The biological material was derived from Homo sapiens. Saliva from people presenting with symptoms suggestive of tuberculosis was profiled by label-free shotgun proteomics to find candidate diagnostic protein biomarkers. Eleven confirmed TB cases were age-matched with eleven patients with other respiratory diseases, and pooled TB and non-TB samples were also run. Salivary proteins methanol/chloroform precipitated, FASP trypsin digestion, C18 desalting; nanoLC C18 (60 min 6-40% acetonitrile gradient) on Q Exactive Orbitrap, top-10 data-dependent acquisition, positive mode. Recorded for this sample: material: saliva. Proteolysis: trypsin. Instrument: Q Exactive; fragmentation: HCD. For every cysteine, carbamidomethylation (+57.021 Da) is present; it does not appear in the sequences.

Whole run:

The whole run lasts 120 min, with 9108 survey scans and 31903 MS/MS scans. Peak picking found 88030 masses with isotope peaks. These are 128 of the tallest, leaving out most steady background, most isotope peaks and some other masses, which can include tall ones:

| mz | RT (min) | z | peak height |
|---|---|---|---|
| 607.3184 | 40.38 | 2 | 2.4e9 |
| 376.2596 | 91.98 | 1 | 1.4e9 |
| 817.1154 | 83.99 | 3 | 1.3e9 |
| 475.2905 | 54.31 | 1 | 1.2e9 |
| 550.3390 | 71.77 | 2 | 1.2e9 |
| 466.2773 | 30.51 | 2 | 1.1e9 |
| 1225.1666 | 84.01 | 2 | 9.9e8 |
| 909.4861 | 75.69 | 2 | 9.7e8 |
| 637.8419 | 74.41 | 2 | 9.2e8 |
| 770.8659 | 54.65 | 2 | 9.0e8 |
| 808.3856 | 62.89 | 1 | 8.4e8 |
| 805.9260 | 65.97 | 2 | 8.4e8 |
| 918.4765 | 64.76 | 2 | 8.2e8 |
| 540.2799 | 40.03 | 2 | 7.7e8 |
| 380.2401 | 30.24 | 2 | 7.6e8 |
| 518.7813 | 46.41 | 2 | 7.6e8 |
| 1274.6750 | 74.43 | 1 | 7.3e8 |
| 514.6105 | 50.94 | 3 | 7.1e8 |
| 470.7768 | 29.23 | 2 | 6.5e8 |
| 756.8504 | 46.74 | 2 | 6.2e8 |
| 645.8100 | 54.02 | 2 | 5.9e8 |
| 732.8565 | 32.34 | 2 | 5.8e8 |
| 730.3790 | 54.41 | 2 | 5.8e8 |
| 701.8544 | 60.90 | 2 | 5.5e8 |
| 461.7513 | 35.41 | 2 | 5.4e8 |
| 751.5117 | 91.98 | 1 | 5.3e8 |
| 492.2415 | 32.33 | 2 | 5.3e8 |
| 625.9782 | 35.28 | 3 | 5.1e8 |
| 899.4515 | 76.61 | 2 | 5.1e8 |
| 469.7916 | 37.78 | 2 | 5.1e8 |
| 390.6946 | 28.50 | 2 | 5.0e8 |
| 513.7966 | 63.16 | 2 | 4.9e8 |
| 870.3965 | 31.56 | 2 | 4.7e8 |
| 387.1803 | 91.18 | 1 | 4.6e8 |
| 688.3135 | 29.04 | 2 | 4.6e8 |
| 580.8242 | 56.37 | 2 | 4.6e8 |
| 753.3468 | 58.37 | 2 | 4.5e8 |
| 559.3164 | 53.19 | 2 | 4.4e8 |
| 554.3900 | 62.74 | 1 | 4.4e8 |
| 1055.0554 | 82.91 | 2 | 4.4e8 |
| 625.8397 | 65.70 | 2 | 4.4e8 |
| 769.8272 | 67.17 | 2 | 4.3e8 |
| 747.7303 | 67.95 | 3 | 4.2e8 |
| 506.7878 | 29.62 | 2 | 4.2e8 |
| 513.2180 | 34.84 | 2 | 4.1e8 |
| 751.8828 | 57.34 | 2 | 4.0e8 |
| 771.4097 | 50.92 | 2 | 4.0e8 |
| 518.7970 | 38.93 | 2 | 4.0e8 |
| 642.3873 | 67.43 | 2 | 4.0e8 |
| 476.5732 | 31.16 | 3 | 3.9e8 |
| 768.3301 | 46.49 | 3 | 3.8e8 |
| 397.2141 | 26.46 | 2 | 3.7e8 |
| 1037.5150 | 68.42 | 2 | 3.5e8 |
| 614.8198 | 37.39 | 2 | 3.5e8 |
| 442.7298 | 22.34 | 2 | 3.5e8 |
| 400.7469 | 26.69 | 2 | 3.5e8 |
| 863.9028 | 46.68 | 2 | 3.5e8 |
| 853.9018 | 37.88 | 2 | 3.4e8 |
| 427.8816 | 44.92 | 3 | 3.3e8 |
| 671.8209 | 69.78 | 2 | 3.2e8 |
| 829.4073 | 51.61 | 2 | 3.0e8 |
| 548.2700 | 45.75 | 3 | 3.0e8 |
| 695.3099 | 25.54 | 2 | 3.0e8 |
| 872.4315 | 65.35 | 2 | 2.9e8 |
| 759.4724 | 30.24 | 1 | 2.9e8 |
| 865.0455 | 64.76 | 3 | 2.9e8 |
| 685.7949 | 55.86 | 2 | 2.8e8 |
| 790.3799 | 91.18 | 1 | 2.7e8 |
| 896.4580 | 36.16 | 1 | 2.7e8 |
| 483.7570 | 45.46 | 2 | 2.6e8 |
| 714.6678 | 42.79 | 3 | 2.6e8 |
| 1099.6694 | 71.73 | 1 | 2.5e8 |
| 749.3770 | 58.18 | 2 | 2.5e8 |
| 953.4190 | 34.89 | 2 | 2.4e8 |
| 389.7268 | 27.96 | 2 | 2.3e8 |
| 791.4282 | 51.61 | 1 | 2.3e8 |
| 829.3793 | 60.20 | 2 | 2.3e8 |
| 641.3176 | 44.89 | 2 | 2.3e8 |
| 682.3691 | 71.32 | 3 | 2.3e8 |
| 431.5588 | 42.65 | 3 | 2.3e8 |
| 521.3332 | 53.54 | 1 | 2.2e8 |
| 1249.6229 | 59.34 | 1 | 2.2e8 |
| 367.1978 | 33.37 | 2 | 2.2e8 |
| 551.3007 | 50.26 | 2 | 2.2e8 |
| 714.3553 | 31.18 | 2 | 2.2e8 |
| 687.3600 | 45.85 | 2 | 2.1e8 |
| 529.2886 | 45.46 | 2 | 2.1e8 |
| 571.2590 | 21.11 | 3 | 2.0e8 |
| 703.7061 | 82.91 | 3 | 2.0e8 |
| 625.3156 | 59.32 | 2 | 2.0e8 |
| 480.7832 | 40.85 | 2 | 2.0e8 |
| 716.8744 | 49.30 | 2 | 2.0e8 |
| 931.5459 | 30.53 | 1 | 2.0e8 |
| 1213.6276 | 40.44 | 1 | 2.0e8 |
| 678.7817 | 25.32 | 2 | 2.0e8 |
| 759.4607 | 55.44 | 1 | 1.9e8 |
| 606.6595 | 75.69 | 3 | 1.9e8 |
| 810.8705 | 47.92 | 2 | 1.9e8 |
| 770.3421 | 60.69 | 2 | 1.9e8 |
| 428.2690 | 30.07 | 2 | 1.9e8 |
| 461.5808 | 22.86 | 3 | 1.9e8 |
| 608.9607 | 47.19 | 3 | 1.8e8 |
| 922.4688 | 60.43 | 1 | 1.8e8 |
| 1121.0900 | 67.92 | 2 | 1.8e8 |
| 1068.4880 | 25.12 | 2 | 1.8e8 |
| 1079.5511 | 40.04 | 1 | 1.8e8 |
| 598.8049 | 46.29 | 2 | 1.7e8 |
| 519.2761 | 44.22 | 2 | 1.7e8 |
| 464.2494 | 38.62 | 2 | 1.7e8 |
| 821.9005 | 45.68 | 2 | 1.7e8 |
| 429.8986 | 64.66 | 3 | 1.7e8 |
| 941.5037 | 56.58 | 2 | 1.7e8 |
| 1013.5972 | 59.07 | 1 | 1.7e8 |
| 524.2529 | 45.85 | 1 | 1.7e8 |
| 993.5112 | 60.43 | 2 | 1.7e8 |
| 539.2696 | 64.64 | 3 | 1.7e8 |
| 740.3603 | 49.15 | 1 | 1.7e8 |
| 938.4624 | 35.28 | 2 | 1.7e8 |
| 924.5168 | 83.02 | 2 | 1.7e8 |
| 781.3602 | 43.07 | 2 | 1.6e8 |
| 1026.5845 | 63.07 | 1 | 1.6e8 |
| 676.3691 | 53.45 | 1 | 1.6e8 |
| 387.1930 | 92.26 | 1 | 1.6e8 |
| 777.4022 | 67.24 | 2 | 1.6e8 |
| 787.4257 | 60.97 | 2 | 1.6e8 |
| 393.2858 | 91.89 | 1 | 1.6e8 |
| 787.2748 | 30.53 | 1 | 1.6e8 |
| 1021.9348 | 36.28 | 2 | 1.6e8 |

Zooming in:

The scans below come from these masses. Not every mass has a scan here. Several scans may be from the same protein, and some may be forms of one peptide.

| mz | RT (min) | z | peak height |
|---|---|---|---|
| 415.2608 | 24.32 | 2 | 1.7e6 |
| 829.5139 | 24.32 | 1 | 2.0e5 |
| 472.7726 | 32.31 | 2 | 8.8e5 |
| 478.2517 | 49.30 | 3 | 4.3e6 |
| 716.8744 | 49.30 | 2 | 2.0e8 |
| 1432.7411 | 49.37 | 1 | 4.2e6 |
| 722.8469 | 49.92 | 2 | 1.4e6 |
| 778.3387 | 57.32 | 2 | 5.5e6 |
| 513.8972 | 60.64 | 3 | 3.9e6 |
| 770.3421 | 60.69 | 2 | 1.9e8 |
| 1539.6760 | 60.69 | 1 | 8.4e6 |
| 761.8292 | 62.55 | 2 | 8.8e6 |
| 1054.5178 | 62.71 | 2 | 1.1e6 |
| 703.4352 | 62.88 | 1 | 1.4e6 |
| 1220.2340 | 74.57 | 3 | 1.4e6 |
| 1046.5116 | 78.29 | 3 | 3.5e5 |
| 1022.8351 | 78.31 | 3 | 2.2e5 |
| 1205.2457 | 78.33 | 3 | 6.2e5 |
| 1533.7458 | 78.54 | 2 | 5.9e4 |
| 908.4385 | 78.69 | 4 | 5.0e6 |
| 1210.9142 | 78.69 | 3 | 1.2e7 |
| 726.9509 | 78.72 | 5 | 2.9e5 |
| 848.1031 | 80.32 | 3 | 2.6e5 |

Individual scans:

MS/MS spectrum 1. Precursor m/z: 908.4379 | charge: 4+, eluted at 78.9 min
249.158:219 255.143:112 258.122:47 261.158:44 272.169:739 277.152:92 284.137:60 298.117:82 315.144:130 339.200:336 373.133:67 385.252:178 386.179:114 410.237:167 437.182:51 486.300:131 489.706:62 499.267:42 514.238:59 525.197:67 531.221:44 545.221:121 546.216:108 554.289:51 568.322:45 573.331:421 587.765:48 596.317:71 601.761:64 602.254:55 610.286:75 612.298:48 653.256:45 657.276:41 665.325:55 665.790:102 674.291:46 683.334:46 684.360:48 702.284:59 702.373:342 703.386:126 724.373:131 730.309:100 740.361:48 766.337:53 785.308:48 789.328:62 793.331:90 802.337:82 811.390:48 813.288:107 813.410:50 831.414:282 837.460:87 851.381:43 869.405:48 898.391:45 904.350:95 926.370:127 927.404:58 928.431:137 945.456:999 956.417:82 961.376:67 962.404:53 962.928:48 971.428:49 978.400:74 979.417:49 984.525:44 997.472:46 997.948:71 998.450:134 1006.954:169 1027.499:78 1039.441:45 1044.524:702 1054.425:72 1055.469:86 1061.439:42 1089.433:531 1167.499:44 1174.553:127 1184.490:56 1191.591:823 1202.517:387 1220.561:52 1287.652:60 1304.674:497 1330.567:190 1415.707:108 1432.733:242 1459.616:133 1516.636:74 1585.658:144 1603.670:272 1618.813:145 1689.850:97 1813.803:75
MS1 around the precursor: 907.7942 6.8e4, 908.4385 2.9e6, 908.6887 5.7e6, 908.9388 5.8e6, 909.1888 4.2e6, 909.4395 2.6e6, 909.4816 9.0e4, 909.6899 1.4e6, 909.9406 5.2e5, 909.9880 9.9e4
Ions assigned: y2 at 272.169; y3 at 385.252; y4 at 486.300; y5 at 573.331; y6 at 702.373; y7 at 831.414; y8 at 945.456; y9 at 1044.524; y10 at 1191.591; y11 at 1304.674; y12 at 1432.733; y13 at 1618.813; y14 at 1689.850; b2 at 277.152; b3 at 437.182; b7 at 789.328; b8 at 904.350; b9 at 961.376; b10 at 1089.433; b10++ at 545.221; b11 at 1202.517; b11++ at 601.761; b12 at 1330.567; b12++ at 665.790; b13 at 1459.616; b13++ at 730.309; b14 at 1516.636; b15 at 1603.670; b15++ at 802.337; b17 at 1813.803; b18++ at 971.428; b19++ at 1006.954; b22++ at 1220.561; y2-NH3 at 255.143; y6-H2O at 684.360; y7-H2O at 813.410; y8-NH3 at 928.431; y9-NH3 at 1027.499; y11-NH3 at 1287.652; y12-NH3 at 1415.707; b12-NH3++ at 657.276; b15-H2O at 1585.658; b15-H2O++ at 793.331; b18-NH3++ at 962.928; b19-H2O++ at 997.948; a2 at 249.158; a10 at 1061.439; internal-AW at 258.122; internal-LF at 261.158; internal-WQ at 315.144; internal-PIQ at 339.200; internal-NEE at 373.133; internal-QAW at 386.179; internal-PIQA at 410.237; internal-QAWQ at 514.238; internal-PIQAW at 596.317; internal-PIQAWQ at 724.373; b19-H2O++ isotope at 998.450
Best candidate: YLCGAHSDGQLQEGSPIQAWQLFVNEESTIPR
Match confidence: confident, 99%
Protein: Polymeric immunoglobulin receptor (PIGR, P01833)

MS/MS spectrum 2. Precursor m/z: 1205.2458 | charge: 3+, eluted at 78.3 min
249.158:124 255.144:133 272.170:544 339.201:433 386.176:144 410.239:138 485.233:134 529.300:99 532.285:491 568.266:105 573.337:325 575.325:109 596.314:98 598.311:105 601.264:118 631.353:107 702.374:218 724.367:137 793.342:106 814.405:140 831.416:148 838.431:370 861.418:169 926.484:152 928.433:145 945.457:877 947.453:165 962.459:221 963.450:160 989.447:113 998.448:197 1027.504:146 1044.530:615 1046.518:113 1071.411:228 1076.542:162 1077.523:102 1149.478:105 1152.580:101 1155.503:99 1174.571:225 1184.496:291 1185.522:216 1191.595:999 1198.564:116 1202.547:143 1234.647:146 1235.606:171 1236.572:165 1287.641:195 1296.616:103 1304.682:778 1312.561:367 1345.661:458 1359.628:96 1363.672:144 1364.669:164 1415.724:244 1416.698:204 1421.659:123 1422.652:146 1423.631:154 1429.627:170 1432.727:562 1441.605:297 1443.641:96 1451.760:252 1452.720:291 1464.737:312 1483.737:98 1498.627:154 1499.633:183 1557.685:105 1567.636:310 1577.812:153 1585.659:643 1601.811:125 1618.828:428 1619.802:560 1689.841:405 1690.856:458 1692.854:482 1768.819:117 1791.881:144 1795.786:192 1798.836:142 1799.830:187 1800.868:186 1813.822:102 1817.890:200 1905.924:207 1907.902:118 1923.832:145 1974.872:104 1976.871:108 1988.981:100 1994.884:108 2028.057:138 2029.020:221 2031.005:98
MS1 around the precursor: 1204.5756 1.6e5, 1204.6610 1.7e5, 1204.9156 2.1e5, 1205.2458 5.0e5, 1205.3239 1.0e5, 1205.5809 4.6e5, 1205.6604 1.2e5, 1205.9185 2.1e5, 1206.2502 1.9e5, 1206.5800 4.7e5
Ions assigned: y2 at 272.170; y5 at 573.337; y6 at 702.374; y7 at 831.416; y8 at 945.457; y9 at 1044.530; y10 at 1191.595; y10++ at 596.314; y11 at 1304.682; y12 at 1432.727; y13 at 1618.828; y14 at 1689.841; y15 at 1800.868; b11 at 1202.547; b17 at 1813.822; b19++ at 998.448; b21++ at 1155.503; y2-NH3 at 255.144; y7-NH3 at 814.405; y8-NH3 at 928.433; y9-NH3 at 1027.504; y10-NH3 at 1174.571; y11-NH3 at 1287.641; y12-NH3 at 1415.724; y13-NH3 at 1601.811; b10-H2O at 1071.411; b11-H2O at 1184.496; b11-NH3 at 1185.522; b12-H2O at 1312.561; b13-H2O at 1441.605; b14-H2O at 1498.627; b14-NH3 at 1499.633; b15-H2O at 1585.659; b15-H2O++ at 793.342; b17-H2O at 1795.786; b19-H2O++ at 989.447; a2 at 249.158; y14 isotope at 1690.856
Best candidate: YLCGAHSDGQLQEGSPIQ[Ammonia-loss]AWQLFVNEESTIPR
Match confidence: unlikely, 20%
Could also be: YLCGAHSDGQLQ[Ammonia-loss]EGSPIQAWQLFVNEESTIPR (unlikely, 10%); YLCGAHSDGQ[Ammonia-loss]LQEGSPIQAWQLFVNEESTIPR (unlikely, 5%); something else (likely, 65%)
Same sequence; the site is what is uncertain.
Protein: Polymeric immunoglobulin receptor (PIGR, P01833), if the peptide is right

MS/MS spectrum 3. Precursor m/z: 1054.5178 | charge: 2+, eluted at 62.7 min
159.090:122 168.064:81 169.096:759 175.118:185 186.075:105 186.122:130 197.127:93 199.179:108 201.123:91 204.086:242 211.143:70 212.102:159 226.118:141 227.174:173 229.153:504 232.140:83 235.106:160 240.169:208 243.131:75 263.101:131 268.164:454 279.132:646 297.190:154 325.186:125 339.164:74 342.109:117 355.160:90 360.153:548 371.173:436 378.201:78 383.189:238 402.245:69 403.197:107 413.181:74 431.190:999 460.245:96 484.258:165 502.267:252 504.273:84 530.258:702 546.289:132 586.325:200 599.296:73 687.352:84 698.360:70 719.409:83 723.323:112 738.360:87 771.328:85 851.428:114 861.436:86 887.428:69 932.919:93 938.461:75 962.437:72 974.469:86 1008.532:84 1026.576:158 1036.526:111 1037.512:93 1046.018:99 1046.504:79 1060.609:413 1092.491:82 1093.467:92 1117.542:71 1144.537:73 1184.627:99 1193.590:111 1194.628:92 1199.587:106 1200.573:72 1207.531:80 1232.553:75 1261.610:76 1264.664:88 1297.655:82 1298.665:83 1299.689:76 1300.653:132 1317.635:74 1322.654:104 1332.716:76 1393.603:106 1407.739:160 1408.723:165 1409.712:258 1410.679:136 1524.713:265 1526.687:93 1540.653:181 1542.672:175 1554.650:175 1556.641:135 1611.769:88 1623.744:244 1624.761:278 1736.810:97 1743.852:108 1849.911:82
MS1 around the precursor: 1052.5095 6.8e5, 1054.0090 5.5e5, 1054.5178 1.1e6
Ions assigned: y1 at 175.118; y2 at 232.140; y7 at 851.428; y10 at 1193.590; y11 at 1322.654; y13 at 1524.713; y14 at 1623.744; y16 at 1849.911; b3 at 371.173; b4 at 484.258; b6 at 698.360; b16++ at 938.461; imm. W at 159.090; y14 isotope at 1624.761
Best candidate: CPLLVDSEGWVKAQYEGR via the M+1 peak
Match confidence: likely, 80%
Could also be: something else (unlikely, 20%)
Protein: Polymeric immunoglobulin receptor (PIGR, P01833), if the peptide is right

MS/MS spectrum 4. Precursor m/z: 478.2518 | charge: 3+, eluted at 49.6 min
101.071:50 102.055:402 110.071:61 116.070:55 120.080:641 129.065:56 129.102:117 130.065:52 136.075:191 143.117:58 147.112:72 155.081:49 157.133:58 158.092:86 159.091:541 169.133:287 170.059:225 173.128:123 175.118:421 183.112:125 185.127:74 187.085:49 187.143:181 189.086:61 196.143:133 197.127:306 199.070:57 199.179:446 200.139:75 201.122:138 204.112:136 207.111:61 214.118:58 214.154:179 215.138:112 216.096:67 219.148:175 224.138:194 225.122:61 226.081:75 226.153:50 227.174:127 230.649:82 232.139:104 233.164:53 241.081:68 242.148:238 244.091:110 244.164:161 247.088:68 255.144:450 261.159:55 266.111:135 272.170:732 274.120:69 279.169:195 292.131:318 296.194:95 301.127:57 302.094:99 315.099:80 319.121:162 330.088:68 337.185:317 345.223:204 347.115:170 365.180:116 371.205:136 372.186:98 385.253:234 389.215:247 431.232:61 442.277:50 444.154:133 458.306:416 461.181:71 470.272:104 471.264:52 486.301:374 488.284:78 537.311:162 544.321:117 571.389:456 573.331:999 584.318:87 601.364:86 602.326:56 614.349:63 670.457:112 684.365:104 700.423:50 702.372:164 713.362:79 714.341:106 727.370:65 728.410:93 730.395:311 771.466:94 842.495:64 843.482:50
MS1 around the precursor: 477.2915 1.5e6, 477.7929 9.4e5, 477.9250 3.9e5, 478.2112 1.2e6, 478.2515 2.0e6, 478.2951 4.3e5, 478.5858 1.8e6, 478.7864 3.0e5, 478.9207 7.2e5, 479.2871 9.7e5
Compared with scan 1, this peptide measures about 2197.99 Da lighter. Recurring here: that scan's y2, y3, y4, y5 and y6.
Ions assigned: y1 at 175.118; y2 at 272.170; y3 at 385.253; y4 at 486.301; y5 at 573.331; y6 at 702.372; b2 at 242.148; b3 at 389.215; b4 at 488.284; b5 at 602.326; y1-NH3 at 158.092; y2-NH3 at 255.144; y6-H2O at 684.365; b2-H2O at 224.138; b2-NH3 at 225.122; b3-H2O at 371.205; b3-NH3 at 372.186; b4-H2O at 470.272; b5-H2O at 584.318; b6-H2O at 713.362; b6-NH3 at 714.341; a1 at 101.071; a2 at 214.154; imm. E at 102.055; imm. F at 120.080
Best candidate: QLFVNEESTIPR
Match confidence: confident, 99%
Protein: Polymeric immunoglobulin receptor (PIGR, P01833)

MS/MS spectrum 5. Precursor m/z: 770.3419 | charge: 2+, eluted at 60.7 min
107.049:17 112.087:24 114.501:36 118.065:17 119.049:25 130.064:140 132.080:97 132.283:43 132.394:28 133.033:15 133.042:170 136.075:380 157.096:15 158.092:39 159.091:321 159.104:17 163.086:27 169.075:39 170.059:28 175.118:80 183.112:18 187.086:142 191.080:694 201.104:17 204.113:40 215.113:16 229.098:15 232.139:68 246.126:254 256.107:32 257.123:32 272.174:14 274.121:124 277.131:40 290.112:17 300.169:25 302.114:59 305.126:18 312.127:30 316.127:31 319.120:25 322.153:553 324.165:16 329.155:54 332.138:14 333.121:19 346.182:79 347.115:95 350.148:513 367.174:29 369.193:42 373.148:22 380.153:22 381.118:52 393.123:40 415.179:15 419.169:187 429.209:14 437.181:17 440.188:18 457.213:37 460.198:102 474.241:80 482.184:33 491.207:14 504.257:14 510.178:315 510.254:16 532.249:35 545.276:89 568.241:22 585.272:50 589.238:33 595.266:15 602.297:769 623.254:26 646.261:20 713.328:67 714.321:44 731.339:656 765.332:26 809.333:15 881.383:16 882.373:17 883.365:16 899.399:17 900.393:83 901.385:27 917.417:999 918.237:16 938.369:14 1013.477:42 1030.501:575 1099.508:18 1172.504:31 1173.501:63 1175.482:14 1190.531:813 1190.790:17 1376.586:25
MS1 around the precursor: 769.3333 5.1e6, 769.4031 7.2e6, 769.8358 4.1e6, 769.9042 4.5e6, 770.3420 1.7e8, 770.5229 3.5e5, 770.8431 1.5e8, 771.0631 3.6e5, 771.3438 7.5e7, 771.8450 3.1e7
Ions assigned: y1 at 175.118; y2 at 232.139; y3 at 346.182; y4 at 474.241; y5 at 545.276; y6 at 602.297; y7 at 731.339; y8 at 917.417; y9 at 1030.501; y10 at 1190.531; b2 at 350.148; b3 at 510.178; b5 at 809.333; y1-NH3 at 158.092; y2-NH3 at 215.113; y3-NH3 at 329.155; y4-NH3 at 457.213; y6-NH3 at 585.272; y7-H2O at 713.328; y8-H2O at 899.399; y8-NH3 at 900.393; y9-NH3 at 1013.477; y10-NH3 at 1173.501; b2-H2O at 332.138; a2 at 322.153; a3 at 482.184; internal-CL-CO at 246.126; internal-GAQ at 257.123; internal-LW-CO at 272.174; internal-CL at 274.121; internal-LW at 300.169; internal-WE at 316.127; internal-WC-CO at 319.120; internal-WC at 347.115; internal-WEG at 373.148; internal-LWE at 429.209; internal-WCL at 460.198; internal-CLWE at 589.238; imm. R-NH3 at 112.087; imm. C(cam) at 133.042; imm. Y at 136.075; imm. W at 159.091
Best candidate: YWCLWEGAQNGR
Match confidence: confident, 99%
Protein: Polymeric immunoglobulin receptor (PIGR, P01833)

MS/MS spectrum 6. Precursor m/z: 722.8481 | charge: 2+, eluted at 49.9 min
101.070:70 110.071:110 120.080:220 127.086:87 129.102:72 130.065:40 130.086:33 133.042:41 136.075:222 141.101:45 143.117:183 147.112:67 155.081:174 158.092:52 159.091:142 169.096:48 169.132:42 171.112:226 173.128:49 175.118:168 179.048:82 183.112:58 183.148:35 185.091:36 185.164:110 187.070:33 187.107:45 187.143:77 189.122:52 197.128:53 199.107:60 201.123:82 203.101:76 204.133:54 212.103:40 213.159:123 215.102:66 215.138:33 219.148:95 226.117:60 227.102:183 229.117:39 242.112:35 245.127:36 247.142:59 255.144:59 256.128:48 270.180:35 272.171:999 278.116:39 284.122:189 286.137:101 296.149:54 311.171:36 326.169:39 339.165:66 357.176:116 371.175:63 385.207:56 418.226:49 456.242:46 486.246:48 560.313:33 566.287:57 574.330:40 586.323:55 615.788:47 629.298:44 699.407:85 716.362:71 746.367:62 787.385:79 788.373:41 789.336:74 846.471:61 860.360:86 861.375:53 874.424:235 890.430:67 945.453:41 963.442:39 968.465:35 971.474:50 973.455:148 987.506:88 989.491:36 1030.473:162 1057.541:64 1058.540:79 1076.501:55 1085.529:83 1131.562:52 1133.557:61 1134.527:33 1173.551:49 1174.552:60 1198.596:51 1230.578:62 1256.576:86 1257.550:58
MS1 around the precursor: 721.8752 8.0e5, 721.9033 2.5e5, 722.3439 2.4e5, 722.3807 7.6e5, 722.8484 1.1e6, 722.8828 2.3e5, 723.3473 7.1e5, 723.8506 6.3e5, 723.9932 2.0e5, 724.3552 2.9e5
Ions assigned: y2 at 189.122; b6 at 629.298; b7 at 789.336; b8 at 860.360; b9 at 973.455; b10 at 1030.473; b12 at 1256.576; y2-H2O at 171.112; b3-H2O at 226.117; a9 at 945.453; imm. H at 110.071; imm. F at 120.080; imm. C(cam) at 133.042
Best candidate: GSVTFHCALGPEVA
Match confidence: likely, 75%
Could also be: something else (unlikely, 25%)
Protein: Polymeric immunoglobulin receptor (PIGR, P01833), if the peptide is right

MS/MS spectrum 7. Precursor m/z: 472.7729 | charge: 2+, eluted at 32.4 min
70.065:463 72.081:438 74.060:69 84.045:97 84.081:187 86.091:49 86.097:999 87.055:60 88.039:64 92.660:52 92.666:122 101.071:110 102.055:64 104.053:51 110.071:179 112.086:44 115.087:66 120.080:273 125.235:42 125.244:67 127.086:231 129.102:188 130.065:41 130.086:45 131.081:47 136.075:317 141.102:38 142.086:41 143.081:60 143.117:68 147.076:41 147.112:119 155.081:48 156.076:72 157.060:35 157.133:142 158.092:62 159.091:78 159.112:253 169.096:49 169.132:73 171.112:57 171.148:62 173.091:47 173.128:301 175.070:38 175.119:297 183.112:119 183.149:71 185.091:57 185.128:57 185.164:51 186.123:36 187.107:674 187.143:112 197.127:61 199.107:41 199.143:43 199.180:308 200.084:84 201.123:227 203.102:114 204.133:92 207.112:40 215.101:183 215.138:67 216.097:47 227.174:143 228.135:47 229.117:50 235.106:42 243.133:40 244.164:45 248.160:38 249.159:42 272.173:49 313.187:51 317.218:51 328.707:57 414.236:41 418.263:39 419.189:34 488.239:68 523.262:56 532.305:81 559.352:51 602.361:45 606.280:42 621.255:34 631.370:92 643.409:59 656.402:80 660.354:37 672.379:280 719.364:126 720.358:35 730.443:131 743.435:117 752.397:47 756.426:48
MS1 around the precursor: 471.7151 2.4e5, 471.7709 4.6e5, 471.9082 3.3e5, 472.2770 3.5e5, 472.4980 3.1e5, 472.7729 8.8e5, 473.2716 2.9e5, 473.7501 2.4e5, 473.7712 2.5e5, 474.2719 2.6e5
Ions assigned: y1 at 147.112; y2 at 204.133; y3 at 317.218; y4 at 418.263; y5 at 532.305; y6 at 631.370; y7 at 730.443; b2 at 215.101; y1-H2O at 129.102; y1-NH3 at 130.086; y2-H2O at 186.123; y4-NH3++ at 201.123; a1 at 88.039; a2 at 187.107; internal-VVN at 313.187; imm. V at 72.081; imm. T at 74.060; imm. K-NH3 at 84.081; imm. L/I at 86.097; imm. N at 87.055
Best candidate: DVVVNTLGK
Match confidence: probable, 95%
Protein: Polymeric immunoglobulin receptor (PIGR, P01833)

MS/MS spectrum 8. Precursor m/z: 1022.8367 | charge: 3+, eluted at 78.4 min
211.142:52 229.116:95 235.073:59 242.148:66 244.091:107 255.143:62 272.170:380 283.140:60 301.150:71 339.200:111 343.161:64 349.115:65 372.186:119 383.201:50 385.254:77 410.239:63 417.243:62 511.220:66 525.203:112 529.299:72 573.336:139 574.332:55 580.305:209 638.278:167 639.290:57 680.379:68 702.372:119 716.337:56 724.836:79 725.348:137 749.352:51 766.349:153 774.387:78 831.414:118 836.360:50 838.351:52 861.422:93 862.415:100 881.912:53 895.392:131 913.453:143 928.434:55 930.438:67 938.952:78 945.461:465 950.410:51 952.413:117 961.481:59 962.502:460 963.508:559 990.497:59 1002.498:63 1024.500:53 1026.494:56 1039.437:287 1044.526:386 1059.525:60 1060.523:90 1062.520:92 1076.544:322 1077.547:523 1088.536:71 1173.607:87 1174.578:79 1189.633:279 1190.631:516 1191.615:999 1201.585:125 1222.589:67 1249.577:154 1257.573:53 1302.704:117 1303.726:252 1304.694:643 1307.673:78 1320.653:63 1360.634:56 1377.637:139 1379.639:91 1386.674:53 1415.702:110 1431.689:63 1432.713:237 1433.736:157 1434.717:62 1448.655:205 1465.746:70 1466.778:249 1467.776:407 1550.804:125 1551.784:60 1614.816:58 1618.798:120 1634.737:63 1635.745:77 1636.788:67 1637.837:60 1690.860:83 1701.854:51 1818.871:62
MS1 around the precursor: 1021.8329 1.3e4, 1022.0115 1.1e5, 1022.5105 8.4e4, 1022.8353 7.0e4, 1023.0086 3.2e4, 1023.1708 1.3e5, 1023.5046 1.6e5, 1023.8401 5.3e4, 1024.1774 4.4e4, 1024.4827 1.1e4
Compared with scan 1, this peptide measures about 564.23 Da lighter. Recurring here: scan 1's y5, y6, y7, y8, y9, y10, y11 and y13. Moved by the same mass: that scan's b10 to 525.203 (b5 here), b11 to 638.278 (b6 here), b12 to 766.349 (b7 here), b13 to 895.392 (b8 here), b14 to 952.413 (b9 here).
Ions assigned: y2 at 272.170; y3 at 385.254; y5 at 573.336; y6 at 702.372; y7 at 831.414; y8 at 945.461; y9 at 1044.526; y10 at 1191.615; y11 at 1304.694; y13 at 1618.798; b5 at 525.203; b6 at 638.278; b7 at 766.349; b8 at 895.392; b9 at 952.413; b10 at 1039.437; b12 at 1249.577; b13 at 1377.637; b14 at 1448.655; b14++ at 724.836; b15 at 1634.737; b16++ at 881.912; y2-NH3 at 255.143; y8-NH3 at 928.434; y10-H2O at 1173.607; y10-NH3 at 1174.578; y12-NH3 at 1415.702; y19-H2O++ at 1077.547; b10-H2O++ at 511.220; b13-NH3 at 1360.634; b14-NH3++ at 716.337; internal-PI at 211.142; internal-QL at 242.148; internal-NE at 244.091; internal-PIQ at 339.200; internal-VNE at 343.161; internal-PIQA at 410.239; b15 isotope at 1635.745
Best candidate: HSDGQLQEGSPIQAWQLFVNEESTIPR
Match confidence: confident, 99%
Protein: Polymeric immunoglobulin receptor (PIGR, P01833)

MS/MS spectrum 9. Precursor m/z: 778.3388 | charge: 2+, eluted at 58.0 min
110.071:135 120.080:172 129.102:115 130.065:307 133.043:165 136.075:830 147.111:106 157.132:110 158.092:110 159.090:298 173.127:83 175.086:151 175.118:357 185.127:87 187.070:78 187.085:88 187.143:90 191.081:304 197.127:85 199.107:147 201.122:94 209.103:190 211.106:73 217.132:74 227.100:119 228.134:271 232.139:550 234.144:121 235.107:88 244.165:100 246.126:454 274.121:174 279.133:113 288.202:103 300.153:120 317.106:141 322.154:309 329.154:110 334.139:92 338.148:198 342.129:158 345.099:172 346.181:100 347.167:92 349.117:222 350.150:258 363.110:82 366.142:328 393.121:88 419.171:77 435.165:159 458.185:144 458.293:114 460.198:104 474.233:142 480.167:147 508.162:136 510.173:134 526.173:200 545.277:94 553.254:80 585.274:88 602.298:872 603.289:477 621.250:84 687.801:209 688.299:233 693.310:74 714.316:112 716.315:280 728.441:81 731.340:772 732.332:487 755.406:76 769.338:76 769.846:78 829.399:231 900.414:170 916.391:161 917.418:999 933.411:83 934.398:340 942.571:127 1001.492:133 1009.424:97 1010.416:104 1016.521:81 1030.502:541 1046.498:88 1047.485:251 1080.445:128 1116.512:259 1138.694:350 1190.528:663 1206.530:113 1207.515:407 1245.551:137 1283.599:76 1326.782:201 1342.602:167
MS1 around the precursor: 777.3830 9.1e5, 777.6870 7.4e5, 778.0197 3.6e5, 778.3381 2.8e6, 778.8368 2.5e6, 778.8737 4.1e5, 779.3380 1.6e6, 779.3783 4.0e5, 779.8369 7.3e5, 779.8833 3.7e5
Compared with scan 5, the neutral mass is about 15.99 Da heavier. The peaks in common include that scan's y2, y3, y5, y6, y7, y8, y9 and y10. Shifted by that mass: scan 5's b2 to 366.142, b3 to 526.173.
Ions assigned: y1 at 175.118; y2 at 232.139; y3 at 346.181; y5 at 545.277; y6 at 602.298; y7 at 731.340; y8 at 917.418; y9 at 1030.502; y10 at 1190.528; b2 at 366.142; b3 at 526.173; y1-NH3 at 158.092; y3-NH3 at 329.154; y6-NH3 at 585.274; y7-NH3 at 714.316; y11-H2O++ at 687.801; y11-NH3++ at 688.299; b3-H2O at 508.162; b4-H2O at 621.250; a2 at 338.148; p-H2O++ at 769.338; internal-EG at 187.070; internal-CL-CO at 246.126; internal-CL at 274.121; internal-W[Oxidation]C at 363.110; internal-CLW at 460.198; imm. C(cam) at 133.043; imm. Y at 136.075; imm. W at 159.090; p-H2O++ isotope at 769.846
Best candidate: YW[Oxidation]CLWEGAQNGR
Match confidence: likely, 75%
Could also be: something else (unlikely, 25%)
Protein: Polymeric immunoglobulin receptor (PIGR, P01833), if the peptide is right

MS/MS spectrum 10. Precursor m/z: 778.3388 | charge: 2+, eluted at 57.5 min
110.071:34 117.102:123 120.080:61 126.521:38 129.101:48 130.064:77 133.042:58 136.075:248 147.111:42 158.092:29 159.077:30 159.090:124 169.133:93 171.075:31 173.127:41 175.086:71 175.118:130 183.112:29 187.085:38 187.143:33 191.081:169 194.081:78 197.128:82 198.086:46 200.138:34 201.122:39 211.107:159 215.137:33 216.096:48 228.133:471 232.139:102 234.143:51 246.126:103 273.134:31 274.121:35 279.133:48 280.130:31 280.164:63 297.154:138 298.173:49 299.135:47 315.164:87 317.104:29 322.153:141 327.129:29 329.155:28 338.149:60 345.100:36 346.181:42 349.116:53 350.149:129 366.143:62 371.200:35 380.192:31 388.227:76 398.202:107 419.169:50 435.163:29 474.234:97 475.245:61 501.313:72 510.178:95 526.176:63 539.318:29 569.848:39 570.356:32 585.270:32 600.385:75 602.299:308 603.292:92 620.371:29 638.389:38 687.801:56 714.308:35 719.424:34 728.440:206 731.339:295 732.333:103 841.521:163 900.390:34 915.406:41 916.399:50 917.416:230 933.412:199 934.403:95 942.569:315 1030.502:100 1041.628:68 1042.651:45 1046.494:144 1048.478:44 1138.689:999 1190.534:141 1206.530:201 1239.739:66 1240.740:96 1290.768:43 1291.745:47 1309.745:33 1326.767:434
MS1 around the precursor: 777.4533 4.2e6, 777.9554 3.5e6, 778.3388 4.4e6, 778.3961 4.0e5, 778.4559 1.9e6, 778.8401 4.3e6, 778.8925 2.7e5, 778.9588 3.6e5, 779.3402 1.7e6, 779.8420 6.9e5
Compared with scan 5, the neutral mass is about 15.99 Da heavier. Shared peaks include scan 5's b2, b3, y1, y2, y3, y4, y6 and y7. Moved by the same mass: that scan's y8 to 933.412, y9 to 1046.494, y10 to 1206.530.
Ions assigned: y1 at 175.118; y2 at 232.139; y3 at 346.181; y4 at 474.234; y6 at 602.299; y7 at 731.339; y8 at 933.412; y9 at 1046.494; y10 at 1206.530; b2 at 350.149; b3 at 510.178; y1-NH3 at 158.092; y3-NH3 at 329.155; y6-NH3 at 585.270; y7-NH3 at 714.308; y8-H2O at 915.406; y11-H2O++ at 687.801; a2 at 322.153; imm. C(cam) at 133.042; imm. Y at 136.075; imm. W at 159.090
Best candidate: YWCLW[Oxidation]EGAQNGR
Match confidence: possible, 50%
Could also be: YW[Oxidation]CLWEGAQNGR (unlikely, 20%); something else (unlikely, 30%)
Same sequence; the site is what is uncertain.
Protein: Polymeric immunoglobulin receptor (PIGR, P01833), if the peptide is right

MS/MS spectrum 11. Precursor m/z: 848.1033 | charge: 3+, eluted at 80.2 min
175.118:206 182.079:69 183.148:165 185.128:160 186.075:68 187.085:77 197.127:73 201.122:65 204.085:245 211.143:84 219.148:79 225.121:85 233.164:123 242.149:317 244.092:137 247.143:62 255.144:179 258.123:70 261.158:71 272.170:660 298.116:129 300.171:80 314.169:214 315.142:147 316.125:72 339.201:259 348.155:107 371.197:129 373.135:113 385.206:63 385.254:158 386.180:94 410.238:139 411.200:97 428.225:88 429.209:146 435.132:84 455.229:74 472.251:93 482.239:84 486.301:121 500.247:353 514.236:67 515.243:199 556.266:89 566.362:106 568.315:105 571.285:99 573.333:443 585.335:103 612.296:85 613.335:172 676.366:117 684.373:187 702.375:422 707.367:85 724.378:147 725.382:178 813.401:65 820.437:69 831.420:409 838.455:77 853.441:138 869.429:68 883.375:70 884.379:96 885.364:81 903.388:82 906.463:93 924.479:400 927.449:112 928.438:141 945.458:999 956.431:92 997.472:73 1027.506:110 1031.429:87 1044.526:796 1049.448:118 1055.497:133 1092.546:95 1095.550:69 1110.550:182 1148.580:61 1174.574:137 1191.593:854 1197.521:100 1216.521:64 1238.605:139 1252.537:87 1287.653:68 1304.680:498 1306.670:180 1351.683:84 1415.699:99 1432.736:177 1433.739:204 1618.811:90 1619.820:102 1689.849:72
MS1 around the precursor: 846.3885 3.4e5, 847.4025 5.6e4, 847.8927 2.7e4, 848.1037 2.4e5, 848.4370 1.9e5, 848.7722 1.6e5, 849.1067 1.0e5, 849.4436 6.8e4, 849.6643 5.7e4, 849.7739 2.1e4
Against scan 8, this peptide measures about 524.20 Da lighter. The peaks in common include scan 8's y5, y6, y7, y8, y9, y10, y11 and y13. Shifted by that mass: that scan's b7 to 242.149 (b2 here), b10 to 515.243 (b5 here), b12 to 725.382 (b7 here), b13 to 853.441 (b8 here), b15 to 1110.550 (b10 here).
Ions assigned: y1 at 175.118; y2 at 272.170; y3 at 385.254; y4 at 486.301; y5 at 573.333; y6 at 702.375; y7 at 831.420; y8 at 945.458; y9 at 1044.526; y10 at 1191.593; y11 at 1304.680; y12 at 1432.736; y13 at 1618.811; y14 at 1689.849; b2 at 242.149; b5 at 515.243; b6 at 612.296; b7 at 725.382; b8 at 853.441; b9 at 924.479; b10 at 1110.550; b11 at 1238.605; b12 at 1351.683; y2-NH3 at 255.144; y7-H2O at 813.401; y8-H2O at 927.449; y8-NH3 at 928.438; y9-NH3 at 1027.506; y10-NH3 at 1174.574; y11-NH3 at 1287.653; y12-NH3 at 1415.699; b2-NH3 at 225.121; b7-H2O at 707.367; b9-H2O at 906.463; b10-H2O at 1092.546; internal-PI-CO at 183.148; internal-PI at 211.143; internal-FV-CO at 219.148; internal-LF-CO at 233.164; internal-NE at 244.092; internal-FV at 247.143; internal-AW at 258.123; internal-LF at 261.158; internal-WQ at 315.142; internal-PIQ at 339.201; internal-NEE at 373.135; internal-QAW at 386.180; internal-PIQA at 410.238; internal-WQL at 428.225; internal-QAWQ at 514.236; internal-PIQAWQ at 724.378; y12 isotope at 1433.739; y13 isotope at 1619.820
Best candidate: LQEGSPIQAWQLFVNEESTIPR
Match confidence: confident, 99%
Protein: Polymeric immunoglobulin receptor (PIGR, P01833)

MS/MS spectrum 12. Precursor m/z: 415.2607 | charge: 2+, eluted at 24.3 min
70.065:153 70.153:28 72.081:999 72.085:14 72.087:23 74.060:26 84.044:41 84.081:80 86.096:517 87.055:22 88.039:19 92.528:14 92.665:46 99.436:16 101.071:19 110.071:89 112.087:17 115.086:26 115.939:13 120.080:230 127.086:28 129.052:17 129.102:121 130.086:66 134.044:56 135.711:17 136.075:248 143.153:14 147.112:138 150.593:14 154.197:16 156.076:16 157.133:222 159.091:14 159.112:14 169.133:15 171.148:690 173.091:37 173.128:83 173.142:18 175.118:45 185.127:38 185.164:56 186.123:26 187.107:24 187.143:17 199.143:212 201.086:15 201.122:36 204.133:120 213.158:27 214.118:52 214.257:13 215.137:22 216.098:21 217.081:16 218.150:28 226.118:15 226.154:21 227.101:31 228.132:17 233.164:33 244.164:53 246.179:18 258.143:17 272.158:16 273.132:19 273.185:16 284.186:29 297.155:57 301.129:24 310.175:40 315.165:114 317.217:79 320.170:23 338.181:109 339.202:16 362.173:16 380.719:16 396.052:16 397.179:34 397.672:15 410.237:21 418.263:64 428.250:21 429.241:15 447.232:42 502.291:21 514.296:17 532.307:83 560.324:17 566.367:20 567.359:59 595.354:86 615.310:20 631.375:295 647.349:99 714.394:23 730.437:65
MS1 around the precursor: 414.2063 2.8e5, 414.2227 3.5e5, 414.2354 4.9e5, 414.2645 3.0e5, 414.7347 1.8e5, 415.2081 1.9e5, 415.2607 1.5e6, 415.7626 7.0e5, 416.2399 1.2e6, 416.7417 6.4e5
Against scan 7, the neutral mass is about 115.02 Da lighter. Shared peaks include that scan's y1, y2, y3, y4, y5, y6 and y7.
Ions assigned: y1 at 147.112; y2 at 204.133; y3 at 317.217; y4 at 418.263; y5 at 532.307; y6 at 631.375; y7 at 730.437; b2 at 199.143; y1-H2O at 129.102; y1-NH3 at 130.086; y2-H2O at 186.123; y2-NH3 at 187.107; y4-NH3++ at 201.122; y5-H2O at 514.296; y5-NH3++ at 258.143; a2 at 171.148; internal-TL-CO at 187.143; internal-VN at 214.118; internal-TL at 215.137; internal-NT at 216.098; internal-TLG at 272.158; internal-VNT-H2O at 297.155; internal-VNT at 315.165; internal-VNTL at 428.250; imm. V at 72.081; imm. T at 74.060; imm. K-NH3 at 84.081; imm. L/I at 86.096; imm. N at 87.055
Best candidate: VVVNTLGK
Match confidence: confident, 99%
Protein: Polymeric immunoglobulin receptor (PIGR, P01833)

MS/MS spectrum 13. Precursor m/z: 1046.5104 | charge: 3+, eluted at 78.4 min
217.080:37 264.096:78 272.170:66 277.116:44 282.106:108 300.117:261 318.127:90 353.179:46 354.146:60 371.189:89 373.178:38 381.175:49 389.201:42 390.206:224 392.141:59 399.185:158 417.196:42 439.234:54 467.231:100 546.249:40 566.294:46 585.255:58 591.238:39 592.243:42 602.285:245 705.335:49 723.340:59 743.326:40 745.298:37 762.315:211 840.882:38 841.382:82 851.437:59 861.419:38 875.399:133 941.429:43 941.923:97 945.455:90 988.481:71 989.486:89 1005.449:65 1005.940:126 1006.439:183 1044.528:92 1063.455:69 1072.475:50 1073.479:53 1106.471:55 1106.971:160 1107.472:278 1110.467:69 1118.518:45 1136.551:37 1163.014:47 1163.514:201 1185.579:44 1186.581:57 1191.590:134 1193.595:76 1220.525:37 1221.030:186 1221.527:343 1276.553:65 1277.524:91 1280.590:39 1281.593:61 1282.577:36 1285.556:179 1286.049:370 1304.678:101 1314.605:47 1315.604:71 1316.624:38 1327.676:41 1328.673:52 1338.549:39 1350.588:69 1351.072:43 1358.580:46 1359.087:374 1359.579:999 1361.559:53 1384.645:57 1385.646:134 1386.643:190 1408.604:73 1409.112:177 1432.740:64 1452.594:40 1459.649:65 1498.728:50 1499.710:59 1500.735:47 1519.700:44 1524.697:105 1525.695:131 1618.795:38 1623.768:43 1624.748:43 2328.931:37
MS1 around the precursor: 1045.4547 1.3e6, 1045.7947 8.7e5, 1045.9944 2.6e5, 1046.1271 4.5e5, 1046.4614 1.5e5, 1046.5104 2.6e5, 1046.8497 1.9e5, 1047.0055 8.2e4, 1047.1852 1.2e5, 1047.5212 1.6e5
Against scan 8, the neutral mass is about 71.02 Da heavier. The two peak together, so the shorter may have broken off the longer in the ion source. Shared peaks include that scan's y2, y8, y9, y10, y11 and y13. Shifted by that mass: that scan's b10 to 1110.467 (b11 here), b14 to 1519.700 (b15 here).
Ions assigned: y2 at 272.170; y8 at 945.455; y9 at 1044.528; y10 at 1191.590; y11 at 1304.678; y12 at 1432.740; y13 at 1618.795; b11 at 1110.467; b15 at 1519.700; b10-H2O at 1005.449
Best candidate: AHSDGQLQEGSPIQAWQLFVNEESTIPR
Match confidence: probable, 85%
Could also be: something else (unlikely, 15%)
Protein: Polymeric immunoglobulin receptor (PIGR, P01833)

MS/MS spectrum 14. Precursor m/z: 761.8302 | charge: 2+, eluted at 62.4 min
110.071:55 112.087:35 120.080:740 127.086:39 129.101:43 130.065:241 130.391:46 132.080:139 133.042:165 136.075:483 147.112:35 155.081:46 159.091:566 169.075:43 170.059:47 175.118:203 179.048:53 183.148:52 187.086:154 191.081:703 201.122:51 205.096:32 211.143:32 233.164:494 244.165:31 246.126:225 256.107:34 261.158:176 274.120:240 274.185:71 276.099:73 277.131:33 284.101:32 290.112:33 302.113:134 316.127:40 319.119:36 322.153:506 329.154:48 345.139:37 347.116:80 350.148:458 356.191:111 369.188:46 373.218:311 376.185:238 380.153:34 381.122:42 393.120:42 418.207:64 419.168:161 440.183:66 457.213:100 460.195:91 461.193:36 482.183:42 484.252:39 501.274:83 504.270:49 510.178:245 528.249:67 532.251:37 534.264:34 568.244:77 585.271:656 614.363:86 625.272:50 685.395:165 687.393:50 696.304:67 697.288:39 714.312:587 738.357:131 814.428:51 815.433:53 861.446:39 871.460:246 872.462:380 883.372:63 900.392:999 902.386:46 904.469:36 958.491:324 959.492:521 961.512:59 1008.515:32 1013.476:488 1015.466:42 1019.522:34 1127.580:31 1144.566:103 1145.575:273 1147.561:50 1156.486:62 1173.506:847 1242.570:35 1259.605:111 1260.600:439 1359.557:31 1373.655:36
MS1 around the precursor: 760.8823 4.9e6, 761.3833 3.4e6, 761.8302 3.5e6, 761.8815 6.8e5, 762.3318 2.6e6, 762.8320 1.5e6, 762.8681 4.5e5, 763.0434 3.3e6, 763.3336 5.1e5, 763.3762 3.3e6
Compared with scan 5, this peptide measures about 17.02 Da lighter. Shared peaks include that scan's b2, b3 and y1. Shifted by that mass: scan 5's y3 to 329.154, y4 to 457.213, y5 to 528.249, y6 to 585.271, y7 to 714.312.
Ions assigned: y1 at 175.118; y3 at 329.154; y4 at 457.213; y5 at 528.249; y6 at 585.271; y7 at 714.312; y8 at 900.392; y9 at 1013.476; y10 at 1173.506; b2 at 350.148; b3 at 510.178; y4-NH3 at 440.183; y6-NH3 at 568.244; y7-H2O at 696.304; y7-NH3 at 697.288; y8-NH3 at 883.372; y10-NH3 at 1156.486; a2 at 322.153; a3 at 482.183; internal-CL-CO at 246.126; internal-CL at 274.120; internal-WE at 316.127; internal-WC-CO at 319.119; internal-WC at 347.116; imm. R-NH3 at 112.087; imm. C(cam) at 133.042; imm. Y at 136.075; imm. W at 159.091
Best candidate: YWCLWEGAQN[Ammonia-loss]GR
Match confidence: likely, 65%
Could also be: YWCLWEGAQ[Ammonia-loss]NGR (unlikely, 5%); something else (unlikely, 30%)
Same sequence; the site is what is uncertain.
Protein: Polymeric immunoglobulin receptor (PIGR, P01833), if the peptide is right

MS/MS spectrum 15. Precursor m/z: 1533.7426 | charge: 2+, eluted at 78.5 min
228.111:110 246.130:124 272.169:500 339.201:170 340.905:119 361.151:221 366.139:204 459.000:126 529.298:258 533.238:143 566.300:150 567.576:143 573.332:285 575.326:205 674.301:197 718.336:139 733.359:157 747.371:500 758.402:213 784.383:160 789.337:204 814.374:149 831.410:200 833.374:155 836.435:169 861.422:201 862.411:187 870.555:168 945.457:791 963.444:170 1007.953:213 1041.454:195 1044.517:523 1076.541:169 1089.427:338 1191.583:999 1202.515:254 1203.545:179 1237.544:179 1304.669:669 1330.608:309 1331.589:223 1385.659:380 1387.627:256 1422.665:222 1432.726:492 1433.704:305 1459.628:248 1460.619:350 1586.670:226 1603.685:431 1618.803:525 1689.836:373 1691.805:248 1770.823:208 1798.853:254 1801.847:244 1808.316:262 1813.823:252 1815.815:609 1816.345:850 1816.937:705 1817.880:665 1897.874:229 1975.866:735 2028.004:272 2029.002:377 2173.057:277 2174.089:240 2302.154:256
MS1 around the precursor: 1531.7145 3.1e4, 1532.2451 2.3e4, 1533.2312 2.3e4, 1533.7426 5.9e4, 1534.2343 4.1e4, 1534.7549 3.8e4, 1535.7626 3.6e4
The same neutral mass as scan 8, at another charge and at about the same time. The peaks in common include scan 8's y2, y5, y7, y8, y9, y11 and y13.
Ions assigned: y2 at 272.169; y5 at 573.332; y7 at 831.410; y8 at 945.457; y9 at 1044.517; y10 at 1191.583; y11 at 1304.669; y12 at 1432.726; y13 at 1618.803; y14 at 1689.836; y15 at 1817.880; y17 at 2028.004; y7-NH3 at 814.374; internal-PIQ at 339.201; y17 isotope at 2029.002
Best candidate: HSDGQLQEGSPIQAWQLFVNEESTIPR
Match confidence: probable, 90%
Protein: Polymeric immunoglobulin receptor (PIGR, P01833)

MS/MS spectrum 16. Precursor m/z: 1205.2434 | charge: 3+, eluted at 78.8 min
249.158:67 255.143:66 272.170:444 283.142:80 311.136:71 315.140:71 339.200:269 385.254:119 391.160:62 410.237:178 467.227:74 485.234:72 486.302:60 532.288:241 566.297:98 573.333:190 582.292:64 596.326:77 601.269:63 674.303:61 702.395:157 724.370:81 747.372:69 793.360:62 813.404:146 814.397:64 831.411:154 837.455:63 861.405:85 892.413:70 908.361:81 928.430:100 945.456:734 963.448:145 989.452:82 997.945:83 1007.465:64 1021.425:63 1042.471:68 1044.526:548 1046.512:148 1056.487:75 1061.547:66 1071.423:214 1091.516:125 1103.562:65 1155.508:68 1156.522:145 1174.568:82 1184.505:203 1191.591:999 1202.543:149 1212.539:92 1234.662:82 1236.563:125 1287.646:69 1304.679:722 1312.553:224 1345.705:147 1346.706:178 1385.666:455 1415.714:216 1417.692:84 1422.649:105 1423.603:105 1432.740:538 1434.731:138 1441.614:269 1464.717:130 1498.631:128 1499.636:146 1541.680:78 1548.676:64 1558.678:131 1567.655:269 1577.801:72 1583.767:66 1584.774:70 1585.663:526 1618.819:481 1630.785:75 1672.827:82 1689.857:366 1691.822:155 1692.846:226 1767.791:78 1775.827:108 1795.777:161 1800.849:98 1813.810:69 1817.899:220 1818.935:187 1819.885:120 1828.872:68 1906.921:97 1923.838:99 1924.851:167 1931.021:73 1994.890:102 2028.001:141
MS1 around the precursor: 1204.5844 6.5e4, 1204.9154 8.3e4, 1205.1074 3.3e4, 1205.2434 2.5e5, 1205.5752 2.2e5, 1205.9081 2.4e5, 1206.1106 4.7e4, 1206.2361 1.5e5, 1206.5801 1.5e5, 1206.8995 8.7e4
Relative to scan 1, the neutral mass is about 17.01 Da lighter. Recurring here: scan 1's y7, y8, y9, y10, y11, y12, y13 and y14.
Ions assigned: y2 at 272.170; y3 at 385.254; y4 at 486.302; y5 at 573.333; y7 at 831.411; y8 at 945.456; y9 at 1044.526; y10 at 1191.591; y11 at 1304.679; y12 at 1432.740; y13 at 1618.819; y14 at 1689.857; b17 at 1813.810; b18 at 1924.851; b21++ at 1155.508; y2-NH3 at 255.143; y7-H2O at 813.404; y7-NH3 at 814.397; y8-NH3 at 928.430; y10-NH3 at 1174.568; y11-NH3 at 1287.646; y12-NH3 at 1415.714; y14-NH3 at 1672.827; b10-H2O at 1071.423; b11-H2O at 1184.505; b12-H2O at 1312.553; b13-H2O at 1441.614; b14-H2O at 1498.631; b14-NH3 at 1499.636; b15-H2O at 1585.663; b17-H2O at 1795.777; b19-H2O++ at 989.452; a2 at 249.158
Best candidate: YLCGAHSDGQLQEGSPIQ[Ammonia-loss]AWQLFVNEESTIPR
Match confidence: possible, 50%
Could also be: YLCGAHSDGQLQ[Ammonia-loss]EGSPIQAWQLFVNEESTIPR (unlikely, 15%); something else (unlikely, 35%)
Same sequence; the site is what is uncertain.
Protein: Polymeric immunoglobulin receptor (PIGR, P01833), if the peptide is right

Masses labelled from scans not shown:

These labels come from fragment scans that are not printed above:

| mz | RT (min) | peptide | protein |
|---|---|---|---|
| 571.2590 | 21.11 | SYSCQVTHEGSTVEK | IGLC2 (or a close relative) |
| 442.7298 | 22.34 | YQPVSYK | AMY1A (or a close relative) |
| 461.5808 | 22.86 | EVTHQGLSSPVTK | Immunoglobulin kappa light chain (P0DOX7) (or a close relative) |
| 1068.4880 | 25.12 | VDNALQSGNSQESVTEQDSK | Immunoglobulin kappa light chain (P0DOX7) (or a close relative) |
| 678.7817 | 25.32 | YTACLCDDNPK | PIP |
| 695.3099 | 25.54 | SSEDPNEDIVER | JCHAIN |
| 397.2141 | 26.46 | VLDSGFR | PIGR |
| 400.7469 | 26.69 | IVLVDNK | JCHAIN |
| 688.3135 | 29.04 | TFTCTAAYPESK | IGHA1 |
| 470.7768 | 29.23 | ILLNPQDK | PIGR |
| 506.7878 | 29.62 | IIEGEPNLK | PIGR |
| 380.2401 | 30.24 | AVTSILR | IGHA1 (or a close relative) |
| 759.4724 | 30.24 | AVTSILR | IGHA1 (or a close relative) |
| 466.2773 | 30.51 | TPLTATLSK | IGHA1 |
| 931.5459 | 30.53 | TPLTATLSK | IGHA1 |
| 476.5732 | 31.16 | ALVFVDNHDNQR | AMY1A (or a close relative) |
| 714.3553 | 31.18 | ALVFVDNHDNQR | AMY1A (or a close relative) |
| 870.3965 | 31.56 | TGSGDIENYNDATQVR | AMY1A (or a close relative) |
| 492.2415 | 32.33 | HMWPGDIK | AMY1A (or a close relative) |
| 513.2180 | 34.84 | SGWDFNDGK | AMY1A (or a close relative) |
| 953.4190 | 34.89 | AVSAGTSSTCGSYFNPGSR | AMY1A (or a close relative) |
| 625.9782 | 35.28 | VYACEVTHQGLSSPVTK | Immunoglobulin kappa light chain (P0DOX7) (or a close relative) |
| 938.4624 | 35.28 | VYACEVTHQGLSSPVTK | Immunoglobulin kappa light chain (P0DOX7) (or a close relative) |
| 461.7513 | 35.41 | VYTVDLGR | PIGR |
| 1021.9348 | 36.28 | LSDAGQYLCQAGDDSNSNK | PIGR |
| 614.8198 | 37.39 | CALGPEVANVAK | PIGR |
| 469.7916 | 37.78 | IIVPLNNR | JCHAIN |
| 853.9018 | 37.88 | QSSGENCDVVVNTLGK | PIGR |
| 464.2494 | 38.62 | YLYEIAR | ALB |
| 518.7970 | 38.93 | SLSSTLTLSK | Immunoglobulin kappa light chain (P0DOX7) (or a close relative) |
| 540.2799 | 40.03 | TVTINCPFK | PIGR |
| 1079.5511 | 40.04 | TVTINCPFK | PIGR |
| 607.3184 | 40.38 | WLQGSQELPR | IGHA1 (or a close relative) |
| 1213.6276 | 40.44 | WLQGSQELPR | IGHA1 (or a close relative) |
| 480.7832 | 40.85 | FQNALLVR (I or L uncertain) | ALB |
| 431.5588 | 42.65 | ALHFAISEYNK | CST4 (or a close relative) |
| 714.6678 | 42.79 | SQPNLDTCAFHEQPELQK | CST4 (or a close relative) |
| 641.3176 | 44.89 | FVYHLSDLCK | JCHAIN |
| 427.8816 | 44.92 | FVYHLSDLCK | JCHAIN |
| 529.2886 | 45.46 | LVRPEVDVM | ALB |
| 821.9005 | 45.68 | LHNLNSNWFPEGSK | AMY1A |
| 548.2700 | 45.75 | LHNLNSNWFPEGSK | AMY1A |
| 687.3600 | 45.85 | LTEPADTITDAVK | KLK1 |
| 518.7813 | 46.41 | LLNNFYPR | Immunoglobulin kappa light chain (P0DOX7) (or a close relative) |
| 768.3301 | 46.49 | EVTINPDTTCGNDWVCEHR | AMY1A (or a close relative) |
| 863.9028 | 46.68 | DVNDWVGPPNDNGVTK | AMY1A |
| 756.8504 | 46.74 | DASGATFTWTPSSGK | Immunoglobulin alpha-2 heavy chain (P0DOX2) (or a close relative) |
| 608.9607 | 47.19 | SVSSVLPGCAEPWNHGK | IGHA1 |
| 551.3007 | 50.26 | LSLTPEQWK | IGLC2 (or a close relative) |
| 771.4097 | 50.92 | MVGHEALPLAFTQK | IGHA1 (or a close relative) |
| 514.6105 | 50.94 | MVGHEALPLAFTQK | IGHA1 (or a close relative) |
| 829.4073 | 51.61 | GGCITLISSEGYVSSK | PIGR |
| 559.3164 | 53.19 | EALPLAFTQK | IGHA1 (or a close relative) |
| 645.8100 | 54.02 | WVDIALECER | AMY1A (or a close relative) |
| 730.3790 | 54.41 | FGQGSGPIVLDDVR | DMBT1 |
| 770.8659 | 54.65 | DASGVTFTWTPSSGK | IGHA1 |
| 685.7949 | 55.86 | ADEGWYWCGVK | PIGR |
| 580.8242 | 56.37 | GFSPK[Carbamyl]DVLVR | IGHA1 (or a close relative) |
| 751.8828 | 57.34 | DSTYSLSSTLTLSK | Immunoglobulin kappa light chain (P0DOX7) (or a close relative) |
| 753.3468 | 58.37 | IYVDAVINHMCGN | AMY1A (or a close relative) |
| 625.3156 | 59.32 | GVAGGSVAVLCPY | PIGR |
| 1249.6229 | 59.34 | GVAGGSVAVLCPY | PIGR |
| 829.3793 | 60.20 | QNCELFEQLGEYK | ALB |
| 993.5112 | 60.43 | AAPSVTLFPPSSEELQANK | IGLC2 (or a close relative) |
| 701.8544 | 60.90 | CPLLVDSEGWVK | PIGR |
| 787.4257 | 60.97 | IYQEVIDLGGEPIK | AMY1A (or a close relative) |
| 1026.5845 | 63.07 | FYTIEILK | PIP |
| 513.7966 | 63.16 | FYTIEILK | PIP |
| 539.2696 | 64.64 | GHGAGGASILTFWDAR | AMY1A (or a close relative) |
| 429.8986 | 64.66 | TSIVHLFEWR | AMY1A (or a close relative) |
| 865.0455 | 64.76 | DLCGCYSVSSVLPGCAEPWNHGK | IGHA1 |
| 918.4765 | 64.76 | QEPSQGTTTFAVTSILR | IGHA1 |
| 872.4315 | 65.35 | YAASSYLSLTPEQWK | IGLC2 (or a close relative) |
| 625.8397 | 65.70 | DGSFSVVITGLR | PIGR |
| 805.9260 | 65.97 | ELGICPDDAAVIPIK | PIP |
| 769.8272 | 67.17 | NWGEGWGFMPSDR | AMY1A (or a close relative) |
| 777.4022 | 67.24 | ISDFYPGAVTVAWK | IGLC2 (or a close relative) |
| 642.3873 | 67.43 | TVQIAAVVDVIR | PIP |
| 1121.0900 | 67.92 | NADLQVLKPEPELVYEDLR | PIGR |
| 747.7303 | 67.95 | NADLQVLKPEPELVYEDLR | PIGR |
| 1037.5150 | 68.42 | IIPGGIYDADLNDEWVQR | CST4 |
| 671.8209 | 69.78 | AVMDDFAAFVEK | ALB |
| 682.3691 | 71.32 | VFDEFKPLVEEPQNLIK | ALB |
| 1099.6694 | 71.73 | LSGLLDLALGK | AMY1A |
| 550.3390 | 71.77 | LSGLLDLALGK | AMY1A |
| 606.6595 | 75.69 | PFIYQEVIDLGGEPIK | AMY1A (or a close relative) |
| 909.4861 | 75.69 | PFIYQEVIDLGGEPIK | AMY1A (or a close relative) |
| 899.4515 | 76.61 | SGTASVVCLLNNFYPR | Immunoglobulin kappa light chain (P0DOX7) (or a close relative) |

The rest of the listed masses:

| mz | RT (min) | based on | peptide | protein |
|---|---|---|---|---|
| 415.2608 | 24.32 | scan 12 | VVVNTLGK | PIGR |
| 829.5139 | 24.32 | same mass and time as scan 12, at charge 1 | VVVNTLGK | PIGR |
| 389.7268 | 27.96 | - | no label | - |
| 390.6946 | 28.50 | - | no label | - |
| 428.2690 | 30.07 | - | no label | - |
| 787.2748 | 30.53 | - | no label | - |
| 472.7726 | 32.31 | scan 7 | DVVVNTLGK | PIGR |
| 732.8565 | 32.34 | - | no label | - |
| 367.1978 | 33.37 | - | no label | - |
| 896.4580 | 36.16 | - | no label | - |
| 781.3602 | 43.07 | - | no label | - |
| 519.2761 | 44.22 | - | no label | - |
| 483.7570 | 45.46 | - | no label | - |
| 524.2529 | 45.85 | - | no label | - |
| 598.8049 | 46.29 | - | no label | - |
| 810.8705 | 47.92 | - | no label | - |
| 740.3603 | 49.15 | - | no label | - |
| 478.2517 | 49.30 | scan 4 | QLFVNEESTIPR | PIGR |
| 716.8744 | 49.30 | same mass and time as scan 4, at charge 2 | QLFVNEESTIPR | PIGR |
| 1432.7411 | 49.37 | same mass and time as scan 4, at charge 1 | QLFVNEESTIPR | PIGR |
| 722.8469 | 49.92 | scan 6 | GSVTFHCALGPEVA (uncertain) | PIGR, if the peptide is right |
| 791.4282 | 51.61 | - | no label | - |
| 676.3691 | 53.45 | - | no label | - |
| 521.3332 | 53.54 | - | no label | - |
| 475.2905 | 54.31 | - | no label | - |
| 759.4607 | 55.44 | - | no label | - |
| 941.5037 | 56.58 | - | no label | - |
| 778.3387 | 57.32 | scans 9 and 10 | YW[Oxidation]CLWEGAQNGR (uncertain) | PIGR, if the peptide is right |
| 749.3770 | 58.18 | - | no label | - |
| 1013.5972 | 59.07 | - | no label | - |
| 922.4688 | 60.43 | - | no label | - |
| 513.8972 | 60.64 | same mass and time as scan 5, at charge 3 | YWCLWEGAQNGR | PIGR |
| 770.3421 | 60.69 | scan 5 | YWCLWEGAQNGR | PIGR |
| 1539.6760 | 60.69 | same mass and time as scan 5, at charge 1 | YWCLWEGAQNGR | PIGR |
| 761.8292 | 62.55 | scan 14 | YWCLWEGAQN[Ammonia-loss]GR (uncertain) | PIGR, if the peptide is right |
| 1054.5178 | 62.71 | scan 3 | CPLLVDSEGWVKAQYEGR via the M+1 peak (uncertain) | PIGR, if the peptide is right |
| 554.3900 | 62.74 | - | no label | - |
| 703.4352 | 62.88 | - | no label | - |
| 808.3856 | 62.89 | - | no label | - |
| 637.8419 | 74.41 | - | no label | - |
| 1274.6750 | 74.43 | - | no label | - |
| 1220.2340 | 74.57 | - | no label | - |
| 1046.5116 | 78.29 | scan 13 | AHSDGQLQEGSPIQAWQLFVNEESTIPR | PIGR |
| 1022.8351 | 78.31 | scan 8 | HSDGQLQEGSPIQAWQLFVNEESTIPR | PIGR |
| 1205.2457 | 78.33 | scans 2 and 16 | YLCGAHSDGQLQEGSPIQ[Ammonia-loss]AWQLFVNEESTIPR (uncertain) | PIGR, if the peptide is right |
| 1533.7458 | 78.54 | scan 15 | HSDGQLQEGSPIQAWQLFVNEESTIPR | PIGR |
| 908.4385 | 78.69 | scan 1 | YLCGAHSDGQLQEGSPIQAWQLFVNEESTIPR | PIGR |
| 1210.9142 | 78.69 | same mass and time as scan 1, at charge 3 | YLCGAHSDGQLQEGSPIQAWQLFVNEESTIPR | PIGR |
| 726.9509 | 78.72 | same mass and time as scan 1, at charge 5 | YLCGAHSDGQLQEGSPIQAWQLFVNEESTIPR | PIGR |
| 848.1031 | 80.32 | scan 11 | LQEGSPIQAWQLFVNEESTIPR | PIGR |
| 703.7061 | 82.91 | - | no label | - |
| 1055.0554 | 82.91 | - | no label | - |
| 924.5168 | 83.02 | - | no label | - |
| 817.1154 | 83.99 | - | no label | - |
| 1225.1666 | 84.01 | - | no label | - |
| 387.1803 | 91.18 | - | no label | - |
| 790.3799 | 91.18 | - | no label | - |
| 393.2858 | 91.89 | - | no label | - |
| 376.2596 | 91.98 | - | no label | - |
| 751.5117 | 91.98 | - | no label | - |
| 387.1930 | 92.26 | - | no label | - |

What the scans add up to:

- Scans 1, 4, 5, 7, 8, 11, 12, 13 and 15: 8 peptides of Polymeric immunoglobulin receptor (PIGR, P01833). These scans cover residues 280-288, 323-354 and 383-394 of its 764 residues. Scans 2, 3, 6, 9, 10, 14 and 16 may belong here too.